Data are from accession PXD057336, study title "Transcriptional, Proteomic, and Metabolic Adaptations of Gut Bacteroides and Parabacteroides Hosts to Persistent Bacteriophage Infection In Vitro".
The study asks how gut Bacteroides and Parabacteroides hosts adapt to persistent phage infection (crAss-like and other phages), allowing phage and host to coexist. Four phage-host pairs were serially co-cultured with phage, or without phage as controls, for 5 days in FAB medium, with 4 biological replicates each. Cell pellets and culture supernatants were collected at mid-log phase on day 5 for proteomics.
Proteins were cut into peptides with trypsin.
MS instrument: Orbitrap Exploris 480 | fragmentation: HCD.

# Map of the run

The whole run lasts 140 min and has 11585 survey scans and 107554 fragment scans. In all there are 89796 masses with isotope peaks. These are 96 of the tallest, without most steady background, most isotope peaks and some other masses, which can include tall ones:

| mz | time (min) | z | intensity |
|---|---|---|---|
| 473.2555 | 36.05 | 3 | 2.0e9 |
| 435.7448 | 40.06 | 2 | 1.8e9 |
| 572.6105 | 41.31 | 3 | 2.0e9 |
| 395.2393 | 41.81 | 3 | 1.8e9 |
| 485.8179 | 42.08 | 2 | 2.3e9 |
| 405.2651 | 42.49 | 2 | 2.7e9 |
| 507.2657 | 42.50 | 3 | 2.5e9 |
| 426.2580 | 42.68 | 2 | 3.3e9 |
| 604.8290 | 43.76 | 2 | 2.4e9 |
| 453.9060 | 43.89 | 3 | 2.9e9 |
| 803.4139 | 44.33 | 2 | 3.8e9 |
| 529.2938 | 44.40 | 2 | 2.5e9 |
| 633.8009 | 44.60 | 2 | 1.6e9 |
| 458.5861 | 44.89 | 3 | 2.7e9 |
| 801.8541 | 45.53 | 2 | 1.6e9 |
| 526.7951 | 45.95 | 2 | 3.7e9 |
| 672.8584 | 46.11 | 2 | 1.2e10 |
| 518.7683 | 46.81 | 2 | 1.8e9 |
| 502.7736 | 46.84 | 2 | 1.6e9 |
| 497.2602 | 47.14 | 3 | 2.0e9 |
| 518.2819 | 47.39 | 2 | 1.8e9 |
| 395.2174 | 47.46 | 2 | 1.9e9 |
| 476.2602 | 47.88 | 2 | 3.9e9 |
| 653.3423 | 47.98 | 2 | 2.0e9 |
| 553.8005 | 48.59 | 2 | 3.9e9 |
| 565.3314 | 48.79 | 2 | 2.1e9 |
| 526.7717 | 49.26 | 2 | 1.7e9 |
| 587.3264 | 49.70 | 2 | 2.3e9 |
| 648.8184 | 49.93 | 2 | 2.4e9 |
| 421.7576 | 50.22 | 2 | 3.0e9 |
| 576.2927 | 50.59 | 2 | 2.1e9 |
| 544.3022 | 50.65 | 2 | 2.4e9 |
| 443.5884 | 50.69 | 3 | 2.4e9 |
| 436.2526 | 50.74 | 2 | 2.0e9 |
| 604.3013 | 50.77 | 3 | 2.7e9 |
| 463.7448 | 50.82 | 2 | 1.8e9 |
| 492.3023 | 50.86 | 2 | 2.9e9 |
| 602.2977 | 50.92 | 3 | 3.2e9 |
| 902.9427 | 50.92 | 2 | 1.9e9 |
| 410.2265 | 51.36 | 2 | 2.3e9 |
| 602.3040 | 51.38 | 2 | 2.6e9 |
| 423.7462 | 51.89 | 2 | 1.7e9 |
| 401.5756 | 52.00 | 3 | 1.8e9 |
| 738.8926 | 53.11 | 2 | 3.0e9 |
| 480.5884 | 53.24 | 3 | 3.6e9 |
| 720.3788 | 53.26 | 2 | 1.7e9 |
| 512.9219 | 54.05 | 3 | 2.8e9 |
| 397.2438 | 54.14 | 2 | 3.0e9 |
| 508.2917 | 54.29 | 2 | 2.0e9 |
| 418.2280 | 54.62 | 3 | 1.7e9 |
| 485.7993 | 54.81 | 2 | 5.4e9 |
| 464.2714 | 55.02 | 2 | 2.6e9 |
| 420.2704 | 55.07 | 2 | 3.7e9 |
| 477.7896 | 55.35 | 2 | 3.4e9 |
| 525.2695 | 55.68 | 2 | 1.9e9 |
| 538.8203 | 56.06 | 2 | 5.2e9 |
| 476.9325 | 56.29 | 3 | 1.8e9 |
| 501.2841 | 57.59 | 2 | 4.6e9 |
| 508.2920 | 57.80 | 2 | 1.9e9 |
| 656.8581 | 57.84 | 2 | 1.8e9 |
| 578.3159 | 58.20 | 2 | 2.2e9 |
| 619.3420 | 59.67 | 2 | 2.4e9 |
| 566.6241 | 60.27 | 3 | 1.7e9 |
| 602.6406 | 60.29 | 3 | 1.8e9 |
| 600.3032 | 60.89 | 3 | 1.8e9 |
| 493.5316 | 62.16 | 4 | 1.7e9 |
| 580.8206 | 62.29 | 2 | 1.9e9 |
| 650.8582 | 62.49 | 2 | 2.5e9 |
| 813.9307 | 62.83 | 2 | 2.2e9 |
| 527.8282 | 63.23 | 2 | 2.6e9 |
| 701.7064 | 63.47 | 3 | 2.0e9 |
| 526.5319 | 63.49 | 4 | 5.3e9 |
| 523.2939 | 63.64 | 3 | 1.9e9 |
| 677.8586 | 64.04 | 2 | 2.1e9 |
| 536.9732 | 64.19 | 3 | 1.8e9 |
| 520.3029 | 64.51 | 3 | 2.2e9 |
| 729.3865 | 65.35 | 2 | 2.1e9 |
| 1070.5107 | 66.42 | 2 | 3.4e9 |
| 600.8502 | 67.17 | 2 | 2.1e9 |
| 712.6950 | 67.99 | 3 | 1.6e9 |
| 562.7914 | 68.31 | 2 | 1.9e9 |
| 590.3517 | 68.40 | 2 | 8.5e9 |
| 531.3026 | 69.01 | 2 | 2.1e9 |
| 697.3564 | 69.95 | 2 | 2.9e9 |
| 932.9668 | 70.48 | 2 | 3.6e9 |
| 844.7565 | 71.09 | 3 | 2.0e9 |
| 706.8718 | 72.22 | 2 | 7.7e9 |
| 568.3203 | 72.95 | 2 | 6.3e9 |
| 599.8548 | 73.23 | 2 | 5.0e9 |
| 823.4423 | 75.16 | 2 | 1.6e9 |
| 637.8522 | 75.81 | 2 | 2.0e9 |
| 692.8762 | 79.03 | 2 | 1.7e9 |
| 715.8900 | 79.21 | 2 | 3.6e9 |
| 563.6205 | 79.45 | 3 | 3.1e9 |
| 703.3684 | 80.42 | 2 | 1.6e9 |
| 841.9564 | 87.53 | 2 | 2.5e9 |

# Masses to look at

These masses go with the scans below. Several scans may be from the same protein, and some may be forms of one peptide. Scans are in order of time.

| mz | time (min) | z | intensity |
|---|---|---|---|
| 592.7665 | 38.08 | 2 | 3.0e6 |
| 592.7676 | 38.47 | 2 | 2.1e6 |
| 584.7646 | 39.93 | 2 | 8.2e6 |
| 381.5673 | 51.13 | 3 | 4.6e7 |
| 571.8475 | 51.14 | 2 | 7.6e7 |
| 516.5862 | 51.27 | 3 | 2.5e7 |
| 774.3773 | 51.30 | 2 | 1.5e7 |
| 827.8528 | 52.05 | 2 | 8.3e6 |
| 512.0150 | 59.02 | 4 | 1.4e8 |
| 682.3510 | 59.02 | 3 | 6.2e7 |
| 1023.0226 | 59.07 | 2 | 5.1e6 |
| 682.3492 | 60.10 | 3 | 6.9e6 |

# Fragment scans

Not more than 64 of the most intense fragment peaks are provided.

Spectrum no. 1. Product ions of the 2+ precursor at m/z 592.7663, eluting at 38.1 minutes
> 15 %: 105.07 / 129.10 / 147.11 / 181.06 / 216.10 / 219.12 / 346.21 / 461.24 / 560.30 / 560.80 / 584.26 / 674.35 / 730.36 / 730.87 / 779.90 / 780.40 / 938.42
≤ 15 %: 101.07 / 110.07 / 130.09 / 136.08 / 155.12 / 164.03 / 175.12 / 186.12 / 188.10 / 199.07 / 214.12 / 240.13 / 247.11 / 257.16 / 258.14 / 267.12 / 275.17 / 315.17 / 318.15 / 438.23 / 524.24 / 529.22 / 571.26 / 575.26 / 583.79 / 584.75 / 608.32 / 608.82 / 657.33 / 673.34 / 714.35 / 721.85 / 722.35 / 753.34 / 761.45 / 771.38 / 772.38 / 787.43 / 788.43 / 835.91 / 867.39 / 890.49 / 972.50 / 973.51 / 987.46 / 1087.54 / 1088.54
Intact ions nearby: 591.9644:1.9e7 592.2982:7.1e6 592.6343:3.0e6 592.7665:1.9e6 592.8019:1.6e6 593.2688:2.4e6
Annotation:
- 147.11: y1 +K
- 438.23: y4 +AGY
- 753.34: y7 +AED
- 867.39: y8 +N
- 938.42: y9 +A
- 247.11: b2 +M[Oxidation]V
- 318.15: b3 +A
- 129.10: y1-H2O
- 130.09: y1-NH3
- 219.12: a2
- 136.08: immonium Y
Best hit: M[Oxidation]VANAEDAGYK
How sure: 99%

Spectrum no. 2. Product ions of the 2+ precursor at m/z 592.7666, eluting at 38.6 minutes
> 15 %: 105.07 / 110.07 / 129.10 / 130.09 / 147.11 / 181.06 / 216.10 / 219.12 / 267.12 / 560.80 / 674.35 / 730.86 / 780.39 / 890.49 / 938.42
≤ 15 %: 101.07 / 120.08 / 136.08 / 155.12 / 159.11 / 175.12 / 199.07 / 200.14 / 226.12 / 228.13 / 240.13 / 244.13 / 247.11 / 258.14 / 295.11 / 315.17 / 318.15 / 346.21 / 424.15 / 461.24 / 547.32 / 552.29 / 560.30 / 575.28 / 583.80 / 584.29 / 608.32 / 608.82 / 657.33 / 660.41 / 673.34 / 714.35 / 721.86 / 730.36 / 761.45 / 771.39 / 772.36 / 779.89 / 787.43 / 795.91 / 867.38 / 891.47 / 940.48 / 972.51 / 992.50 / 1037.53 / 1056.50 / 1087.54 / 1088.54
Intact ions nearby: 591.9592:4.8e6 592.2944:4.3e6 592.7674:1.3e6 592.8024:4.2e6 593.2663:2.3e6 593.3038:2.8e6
The same precursor as scan 1 and at about the same time. Recurring here: that scan's b2, b3, y1, y8 and y9.
Annotation:
- 147.11: y1 +K
- 867.38: y8
- 938.42: y9 +A
- 247.11: b2 +M[Oxidation]V
- 318.15: b3 +A
- 129.10: y1-H2O
- 130.09: y1-NH3
- 219.12: a2
- 136.08: immonium Y
Best hit: M[Oxidation]VANAEDAGYK
How sure: 90%

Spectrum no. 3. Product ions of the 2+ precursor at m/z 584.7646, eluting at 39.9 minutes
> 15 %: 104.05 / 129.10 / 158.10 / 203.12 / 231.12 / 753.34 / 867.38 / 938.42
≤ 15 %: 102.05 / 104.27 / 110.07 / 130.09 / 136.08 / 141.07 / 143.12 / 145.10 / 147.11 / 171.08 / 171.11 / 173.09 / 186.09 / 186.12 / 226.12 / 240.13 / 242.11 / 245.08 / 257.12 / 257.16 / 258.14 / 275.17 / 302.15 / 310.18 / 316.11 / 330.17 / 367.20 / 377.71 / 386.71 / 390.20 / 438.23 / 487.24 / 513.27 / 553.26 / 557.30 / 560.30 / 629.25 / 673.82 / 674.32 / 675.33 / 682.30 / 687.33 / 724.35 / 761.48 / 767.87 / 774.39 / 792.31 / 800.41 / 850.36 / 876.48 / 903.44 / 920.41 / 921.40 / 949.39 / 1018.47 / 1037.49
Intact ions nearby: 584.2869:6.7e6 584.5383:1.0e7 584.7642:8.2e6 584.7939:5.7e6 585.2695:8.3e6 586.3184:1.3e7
Against scan 1, this peptide measures about 16.00 Da lighter. The peaks in common include scan 1's y1, y4, y7, y8 and y9.
Annotation:
- 147.11: y1 +K
- 310.18: y2 +Y
- 367.20: y3 +G
- 438.23: y4 +A
- 553.26: y5 +D
- 682.30: y6 +E
- 753.34: y7 +A
- 867.38: y8 +N
- 938.42: y9 +A
- 1037.49: y10 +V
- 231.12: b2 +MV
- 302.15: b3 +A
- 129.10: y1-H2O
- 130.09: y1-NH3
- 850.36: y8-NH3
- 920.41: y9-H2O
- 921.40: y9-NH3
- 203.12: a2
- 143.12: internal VA-CO
- 171.11: internal VA
- 186.09: internal AN
- 245.08: internal ED
- 257.12: internal ANA
- 316.11: internal AED
- 102.05: immonium E
- 104.05: immonium M
- 136.08: immonium Y
Best hit: MVANAEDAGYK
How sure: 90%

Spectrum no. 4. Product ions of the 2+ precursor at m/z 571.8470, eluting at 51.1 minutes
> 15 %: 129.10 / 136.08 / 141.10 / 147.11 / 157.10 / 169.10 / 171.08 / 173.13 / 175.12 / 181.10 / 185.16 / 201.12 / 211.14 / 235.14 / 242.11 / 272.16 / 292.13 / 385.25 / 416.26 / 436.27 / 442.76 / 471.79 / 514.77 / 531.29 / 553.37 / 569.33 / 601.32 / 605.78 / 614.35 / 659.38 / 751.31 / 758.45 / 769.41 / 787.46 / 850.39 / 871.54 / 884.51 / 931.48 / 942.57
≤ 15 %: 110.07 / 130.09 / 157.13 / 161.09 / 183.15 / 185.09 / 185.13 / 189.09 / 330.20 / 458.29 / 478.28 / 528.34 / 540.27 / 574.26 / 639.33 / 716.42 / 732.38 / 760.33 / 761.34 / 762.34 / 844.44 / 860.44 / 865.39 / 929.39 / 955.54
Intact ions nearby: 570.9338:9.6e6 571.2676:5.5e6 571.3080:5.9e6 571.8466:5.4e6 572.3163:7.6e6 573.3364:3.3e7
Annotation:
- 175.12: y1 +R
- 416.26: y3 +QL
- 531.29: y4 +D
- 659.38: y5 +K
- 330.20: y5++
- 758.45: y6 +V
- 871.54: y7 +L
- 436.27: y7++
- 942.57: y8 +A
- 471.79: y8++
- 201.12: b2 +SL
- 272.16: b3 +A
- 173.13: a2
- 157.13: internal LA-CO
- 185.13: internal LA
Best hit: SLALVKDQLR
How sure: 99%
Further peaks fit a co-eluting peptide: TSAPAEEIVVK (2+, m/z 572.32): y1 147.11, b2 189.09, y6 716.42, y7 787.46, y8 884.51, y9 955.54

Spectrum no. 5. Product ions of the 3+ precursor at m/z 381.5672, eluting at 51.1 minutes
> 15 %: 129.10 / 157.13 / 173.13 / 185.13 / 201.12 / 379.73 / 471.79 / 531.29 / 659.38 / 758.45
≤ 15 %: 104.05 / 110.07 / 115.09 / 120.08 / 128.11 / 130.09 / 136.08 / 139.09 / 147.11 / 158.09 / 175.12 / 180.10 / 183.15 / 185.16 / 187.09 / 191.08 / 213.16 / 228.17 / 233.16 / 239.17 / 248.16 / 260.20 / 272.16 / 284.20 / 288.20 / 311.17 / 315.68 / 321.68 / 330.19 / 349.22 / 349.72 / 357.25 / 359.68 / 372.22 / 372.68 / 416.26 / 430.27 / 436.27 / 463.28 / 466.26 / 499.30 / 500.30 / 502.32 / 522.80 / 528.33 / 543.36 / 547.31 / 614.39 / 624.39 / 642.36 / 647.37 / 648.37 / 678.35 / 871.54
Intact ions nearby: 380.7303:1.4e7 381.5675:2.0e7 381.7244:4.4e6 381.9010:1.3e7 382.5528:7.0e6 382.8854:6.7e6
Same neutral mass as scan 4, in a different charge state and at about the same time. Recurring here: scan 4's y3, y4, y5, y5++, y6, y7, y7++ and y8++.
Annotation:
- 175.12: y1 +R
- 288.20: y2 +L
- 416.26: y3 +Q
- 531.29: y4 +D
- 659.38: y5 +K
- 330.19: y5++
- 758.45: y6 +V
- 379.73: y6++
- 871.54: y7 +L
- 436.27: y7++
- 471.79: y8++ +A
- 528.33: y9++ +L
- 201.12: b2 +SL
- 272.16: b3 +A
- 158.09: y1-NH3
- 642.36: y5-NH3
- 321.68: y5-NH3++
- 463.28: y8-NH3++
- 173.13: a2
- 157.13: internal LA-CO
- 185.13: internal LA
- 185.16: internal LV-CO
- 213.16: internal LV
- 228.17: internal VK
- 284.20: internal ALV
Best hit: SLALVKDQLR
How sure: 99%

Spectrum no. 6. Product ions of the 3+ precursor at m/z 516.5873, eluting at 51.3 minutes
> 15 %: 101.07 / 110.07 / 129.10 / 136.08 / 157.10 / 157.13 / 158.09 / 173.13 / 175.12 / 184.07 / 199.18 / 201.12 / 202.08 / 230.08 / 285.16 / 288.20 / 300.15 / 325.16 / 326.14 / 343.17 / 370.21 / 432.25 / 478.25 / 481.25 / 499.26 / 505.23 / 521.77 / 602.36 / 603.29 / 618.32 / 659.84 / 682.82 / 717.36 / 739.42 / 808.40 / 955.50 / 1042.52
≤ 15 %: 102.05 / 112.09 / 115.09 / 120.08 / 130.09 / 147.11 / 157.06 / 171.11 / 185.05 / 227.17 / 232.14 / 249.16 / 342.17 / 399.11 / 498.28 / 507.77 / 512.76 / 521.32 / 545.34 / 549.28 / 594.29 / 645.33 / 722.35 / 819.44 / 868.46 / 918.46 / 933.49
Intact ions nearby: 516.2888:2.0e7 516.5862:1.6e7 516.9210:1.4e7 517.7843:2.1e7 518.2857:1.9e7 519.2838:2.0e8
Annotation:
- 175.12: y1 +R
- 288.20: y2 +I
- 432.25: y4 +GS
- 545.34: y5 +I
- 602.36: y6 +G
- 739.42: y7 +H
- 370.21: y7++
- 868.46: y8 +E
- 955.50: y9 +S
- 478.25: y9++
- 1042.52: y10 +S
- 521.77: y10++
- 603.29: y11++ +Y
- 659.84: y12++ +L
- 717.36: y13++ +D
- 230.08: b2 +ND
- 158.09: y1-NH3
- 512.76: y10-H2O++
- 594.29: y11-H2O++
- 202.08: a2
- 171.11: internal GI
- 173.13: internal SI-CO
- 201.12: internal SI
- 102.05: immonium E
- 110.07: immonium H
- 112.09: immonium R-NH3
- 136.08: immonium Y
Best hit: NDLYSSEHGIGSIR
How sure: 99%

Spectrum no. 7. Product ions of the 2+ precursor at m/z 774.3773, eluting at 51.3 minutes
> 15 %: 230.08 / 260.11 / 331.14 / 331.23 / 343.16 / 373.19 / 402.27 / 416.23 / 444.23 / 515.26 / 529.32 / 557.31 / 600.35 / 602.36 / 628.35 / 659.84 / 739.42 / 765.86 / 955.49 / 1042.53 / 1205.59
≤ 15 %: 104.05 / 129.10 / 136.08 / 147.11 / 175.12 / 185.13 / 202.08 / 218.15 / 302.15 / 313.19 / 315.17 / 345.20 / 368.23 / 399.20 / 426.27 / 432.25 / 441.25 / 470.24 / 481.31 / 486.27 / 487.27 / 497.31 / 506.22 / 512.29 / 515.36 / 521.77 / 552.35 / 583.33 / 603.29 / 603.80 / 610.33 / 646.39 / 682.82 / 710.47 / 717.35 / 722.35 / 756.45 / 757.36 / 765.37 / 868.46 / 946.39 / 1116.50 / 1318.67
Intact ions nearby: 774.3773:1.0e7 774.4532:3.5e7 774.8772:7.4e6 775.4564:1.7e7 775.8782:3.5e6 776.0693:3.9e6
Same neutral mass as scan 6, in a different charge state and at about the same time. Shared peaks include that scan's y6, y7, y8, y9, y10, y10++, y12++ and y13++.
Annotation:
- 175.12: y1 +R
- 432.25: y4 +GSI
- 602.36: y6 +GI
- 739.42: y7 +H
- 868.46: y8 +E
- 955.49: y9 +S
- 1042.53: y10 +S
- 521.77: y10++
- 1205.59: y11 +Y
- 1318.67: y12 +L
- 659.84: y12++
- 717.35: y13++ +D
- 230.08: b2 +ND
- 343.16: b3 +L
- 506.22: b4 +Y
- 946.39: b8
- 1116.50: b10 +GI
- 202.08: a2
- 315.17: a3
- 765.37: precursor-H2O++
- 765.86: precursor-NH3++
- 136.08: immonium Y
Best hit: NDLYSSEHGIGSIR
How sure: 99%

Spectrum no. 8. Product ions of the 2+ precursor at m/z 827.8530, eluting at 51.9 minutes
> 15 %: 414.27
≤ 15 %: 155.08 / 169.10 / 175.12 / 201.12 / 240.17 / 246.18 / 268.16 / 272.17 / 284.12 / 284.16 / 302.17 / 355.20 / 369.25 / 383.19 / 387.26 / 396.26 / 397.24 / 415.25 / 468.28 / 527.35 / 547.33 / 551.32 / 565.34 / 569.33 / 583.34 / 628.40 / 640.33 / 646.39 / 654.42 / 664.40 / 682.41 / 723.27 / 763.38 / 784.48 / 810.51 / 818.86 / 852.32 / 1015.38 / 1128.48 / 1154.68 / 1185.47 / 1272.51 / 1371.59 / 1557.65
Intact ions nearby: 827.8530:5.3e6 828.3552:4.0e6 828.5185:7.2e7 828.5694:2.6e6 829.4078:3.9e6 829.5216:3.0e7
Annotation:
- 175.12: y1 +R
- 723.27: y6
- 852.32: y7 +E
- 1015.38: y8 +Y
- 1128.48: y9 +L
- 1185.47: y10 +G
- 1272.51: y11 +S
- 1371.59: y12 +V
- 1557.65: y14 +GE
- 155.08: b2 +PG
- 284.12: b3 +E
- 383.19: b4 +V
- 640.33: b7 +SGL
- 355.20: a4
- 818.86: precursor-H2O++
Best hit: PGEVSGLYEC[Carbamidomethyl]GESDR
How sure: 99%

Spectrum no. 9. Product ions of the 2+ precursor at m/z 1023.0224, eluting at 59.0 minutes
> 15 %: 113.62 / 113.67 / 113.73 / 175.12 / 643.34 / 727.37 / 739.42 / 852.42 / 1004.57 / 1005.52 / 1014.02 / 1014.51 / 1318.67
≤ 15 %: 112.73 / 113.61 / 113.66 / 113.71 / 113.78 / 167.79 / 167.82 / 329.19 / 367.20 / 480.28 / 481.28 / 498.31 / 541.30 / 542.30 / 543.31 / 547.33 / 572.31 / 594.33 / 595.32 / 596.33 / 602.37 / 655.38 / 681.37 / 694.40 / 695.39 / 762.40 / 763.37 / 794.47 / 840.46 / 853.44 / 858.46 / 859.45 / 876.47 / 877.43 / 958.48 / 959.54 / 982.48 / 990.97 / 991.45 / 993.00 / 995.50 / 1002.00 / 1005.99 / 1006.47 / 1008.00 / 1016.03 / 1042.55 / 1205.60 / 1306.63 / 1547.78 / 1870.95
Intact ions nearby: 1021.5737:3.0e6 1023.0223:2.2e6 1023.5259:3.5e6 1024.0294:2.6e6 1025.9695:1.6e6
Relative to scan 6, this peptide measures about 497.29 Da heavier. Recurring here: scan 6's y1, y6 and y7. Moved by the same mass: scan 6's b2 to 727.37 (b6 here).
Annotation:
- 175.12: y1 +R
- 602.37: y6
- 739.42: y7 +H
- 1042.55: y10 +SSE
- 1205.60: y11 +Y
- 1318.67: y12 +L
- 1547.78: y14 +ND
- 852.42: y15++ +R
- 498.31: b4
- 727.37: b6 +ND
- 840.46: b7 +L
- 1306.63: b11
- 1870.95: b17
- 481.28: b4-NH3
- 594.33: b5-H2O
- 595.32: b5-NH3
- 1014.02: precursor-H2O++
- 1014.51: precursor-NH3++
Best hit: LLDRNDLYSSEHGIGSIR
How sure: 90%

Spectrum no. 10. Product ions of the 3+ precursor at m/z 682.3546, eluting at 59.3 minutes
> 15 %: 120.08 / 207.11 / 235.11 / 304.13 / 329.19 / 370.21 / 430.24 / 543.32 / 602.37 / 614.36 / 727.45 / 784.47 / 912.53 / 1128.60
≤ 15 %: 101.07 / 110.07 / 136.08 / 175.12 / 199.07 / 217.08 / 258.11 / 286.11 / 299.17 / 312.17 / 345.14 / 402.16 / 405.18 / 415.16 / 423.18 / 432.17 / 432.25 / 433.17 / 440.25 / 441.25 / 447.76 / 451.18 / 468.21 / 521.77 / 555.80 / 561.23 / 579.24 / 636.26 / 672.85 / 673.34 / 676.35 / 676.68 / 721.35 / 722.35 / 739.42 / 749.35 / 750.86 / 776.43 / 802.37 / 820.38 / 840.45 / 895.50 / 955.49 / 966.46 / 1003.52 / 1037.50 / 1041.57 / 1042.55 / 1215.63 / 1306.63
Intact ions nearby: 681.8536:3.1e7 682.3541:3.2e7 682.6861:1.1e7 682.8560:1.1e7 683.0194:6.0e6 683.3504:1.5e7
Same neutral mass as scan 9, in a different charge state and at about the same time. Recurring here: that scan's b7, b11, y1, y6 and y7.
Annotation:
- 175.12: y1 +R
- 432.25: y4 +GSI
- 602.37: y6 +GI
- 739.42: y7 +H
- 370.21: y7++
- 955.49: y9 +SE
- 521.77: y10++ +S
- 966.46: y17++
- 840.45: b7
- 1003.52: b8 +Y
- 1306.63: b11 +SSE
- 722.35: b12++ +H
- 750.86: b13++ +G
- 676.35: precursor-H2O+++
- 676.68: precursor-NH3+++
- 110.07: immonium H
- 136.08: immonium Y
Best hit: LLDRNDLYSSEHGIGSIR
How sure: 99%
Further peaks fit a co-eluting peptide: FSSEQGIALTPGR (2+, m/z 681.85): b2 235.11, y3 329.19, y4 430.24, b4 451.18, y5 543.32, y6 614.36, b7 749.35, y8 784.47, b8 820.38, y9 912.53, y10 1041.57, y11 1128.60, y12 1215.63

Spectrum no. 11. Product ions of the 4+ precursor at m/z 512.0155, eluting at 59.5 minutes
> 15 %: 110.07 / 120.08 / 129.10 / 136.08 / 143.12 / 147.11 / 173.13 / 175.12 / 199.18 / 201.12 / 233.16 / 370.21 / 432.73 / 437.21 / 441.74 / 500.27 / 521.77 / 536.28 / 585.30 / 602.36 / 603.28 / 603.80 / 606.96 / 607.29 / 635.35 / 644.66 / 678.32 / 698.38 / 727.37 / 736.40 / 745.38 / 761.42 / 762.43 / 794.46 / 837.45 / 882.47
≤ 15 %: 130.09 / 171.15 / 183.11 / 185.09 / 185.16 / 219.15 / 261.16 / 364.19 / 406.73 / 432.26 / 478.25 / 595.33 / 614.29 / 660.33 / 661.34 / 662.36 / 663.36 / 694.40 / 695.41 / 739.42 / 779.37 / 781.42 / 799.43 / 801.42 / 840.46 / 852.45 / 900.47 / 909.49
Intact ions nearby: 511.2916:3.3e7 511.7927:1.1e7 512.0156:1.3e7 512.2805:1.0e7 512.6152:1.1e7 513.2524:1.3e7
Same neutral mass as scan 9, in a different charge state and at about the same time. The peaks in common include that scan's b6, b7, y1, y6 and y7.
Annotation:
- 175.12: y1 +R
- 432.26: y4 +GSI
- 602.36: y6 +GI
- 739.42: y7 +H
- 370.21: y7++
- 478.25: y9++ +SE
- 521.77: y10++ +S
- 606.96: y16+++
- 644.66: y17+++ +L
- 727.37: b6
- 364.19: b6++
- 840.46: b7 +L
- 595.33: b5-NH3
- 199.18: a2
- 110.07: immonium H
- 136.08: immonium Y
- 607.29: y16+++ M+1
Best hit: LLDRNDLYSSEHGIGSIR
How sure: 99%
Further peaks fit a co-eluting peptide: KAQEAGITTVVFDR (3+, m/z 512.28): y3 437.21, y4 536.28, b6 585.30, y5 635.35, b7 698.38, y6 736.40, b8 799.43, y7 837.45, b9 900.47

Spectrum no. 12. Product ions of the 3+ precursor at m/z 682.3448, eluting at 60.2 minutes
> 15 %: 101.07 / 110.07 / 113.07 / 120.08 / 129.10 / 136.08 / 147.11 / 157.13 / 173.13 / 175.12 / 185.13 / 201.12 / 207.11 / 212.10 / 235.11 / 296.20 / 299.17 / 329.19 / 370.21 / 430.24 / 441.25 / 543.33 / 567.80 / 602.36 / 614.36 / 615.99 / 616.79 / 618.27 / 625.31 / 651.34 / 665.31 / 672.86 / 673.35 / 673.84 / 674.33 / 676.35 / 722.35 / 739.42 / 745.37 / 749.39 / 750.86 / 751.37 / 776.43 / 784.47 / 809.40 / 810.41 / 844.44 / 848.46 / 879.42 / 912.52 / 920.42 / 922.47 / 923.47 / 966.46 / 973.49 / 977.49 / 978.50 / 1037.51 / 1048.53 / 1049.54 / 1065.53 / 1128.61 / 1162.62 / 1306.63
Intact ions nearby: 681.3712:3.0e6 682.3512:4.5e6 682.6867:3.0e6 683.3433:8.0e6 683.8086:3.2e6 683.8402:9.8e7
Same neutral mass as scan 9, in a different charge state. Recurring here: that scan's b11, y1, y6 and y7.
Annotation:
- 175.12: y1 +R
- 602.36: y6
- 739.42: y7 +H
- 370.21: y7++
- 1306.63: b11
- 722.35: b12++ +H
- 750.86: b13++ +G
- 879.42: b16++ +IGS
- 676.35: precursor-H2O+++
- 110.07: immonium H
- 136.08: immonium Y
Best hit: LLDRNDLYSSEHGIGSIR
How sure: 90%

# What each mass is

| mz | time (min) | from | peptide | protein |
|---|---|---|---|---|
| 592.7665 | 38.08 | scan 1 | M[Oxidation]VANAEDAGYK | Peptidylprolyl isomerase (A0AAQ0LQM7) |
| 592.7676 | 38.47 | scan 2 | M[Oxidation]VANAEDAGYK | Peptidylprolyl isomerase (A0AAQ0LQM7) |
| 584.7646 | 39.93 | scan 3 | MVANAEDAGYK | Peptidylprolyl isomerase (A0AAQ0LQM7) |
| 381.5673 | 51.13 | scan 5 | SLALVKDQLR | Peptidylprolyl isomerase (A0AAQ0LQM7) |
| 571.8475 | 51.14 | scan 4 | SLALVKDQLR | Peptidylprolyl isomerase (A0AAQ0LQM7) |
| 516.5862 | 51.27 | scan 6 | NDLYSSEHGIGSIR | Peptidylprolyl isomerase (A0AAQ0LQM7) |
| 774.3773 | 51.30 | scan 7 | NDLYSSEHGIGSIR | Peptidylprolyl isomerase (A0AAQ0LQM7) |
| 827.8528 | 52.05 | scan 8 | PGEVSGLYEC[Carbamidomethyl]GESDR | Peptidylprolyl isomerase (A0AAQ0LQM7) |
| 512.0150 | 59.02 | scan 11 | LLDRNDLYSSEHGIGSIR | Peptidylprolyl isomerase (A0AAQ0LQM7) |
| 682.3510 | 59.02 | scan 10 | LLDRNDLYSSEHGIGSIR | Peptidylprolyl isomerase (A0AAQ0LQM7) |
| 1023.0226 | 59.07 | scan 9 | LLDRNDLYSSEHGIGSIR | Peptidylprolyl isomerase (A0AAQ0LQM7) |
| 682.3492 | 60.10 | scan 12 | LLDRNDLYSSEHGIGSIR | Peptidylprolyl isomerase (A0AAQ0LQM7) |

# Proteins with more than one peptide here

- Scans 1, 2, 3, 4, 5, 6, 7, 8, 9, 10, 11 and 12: 5 peptides of Peptidylprolyl isomerase (DWX27_04350, A0AAQ0LQM7, Bacteroides intestinalis). These scans cover residues 497-525, 539-553 and 569-578 of its 712 residues.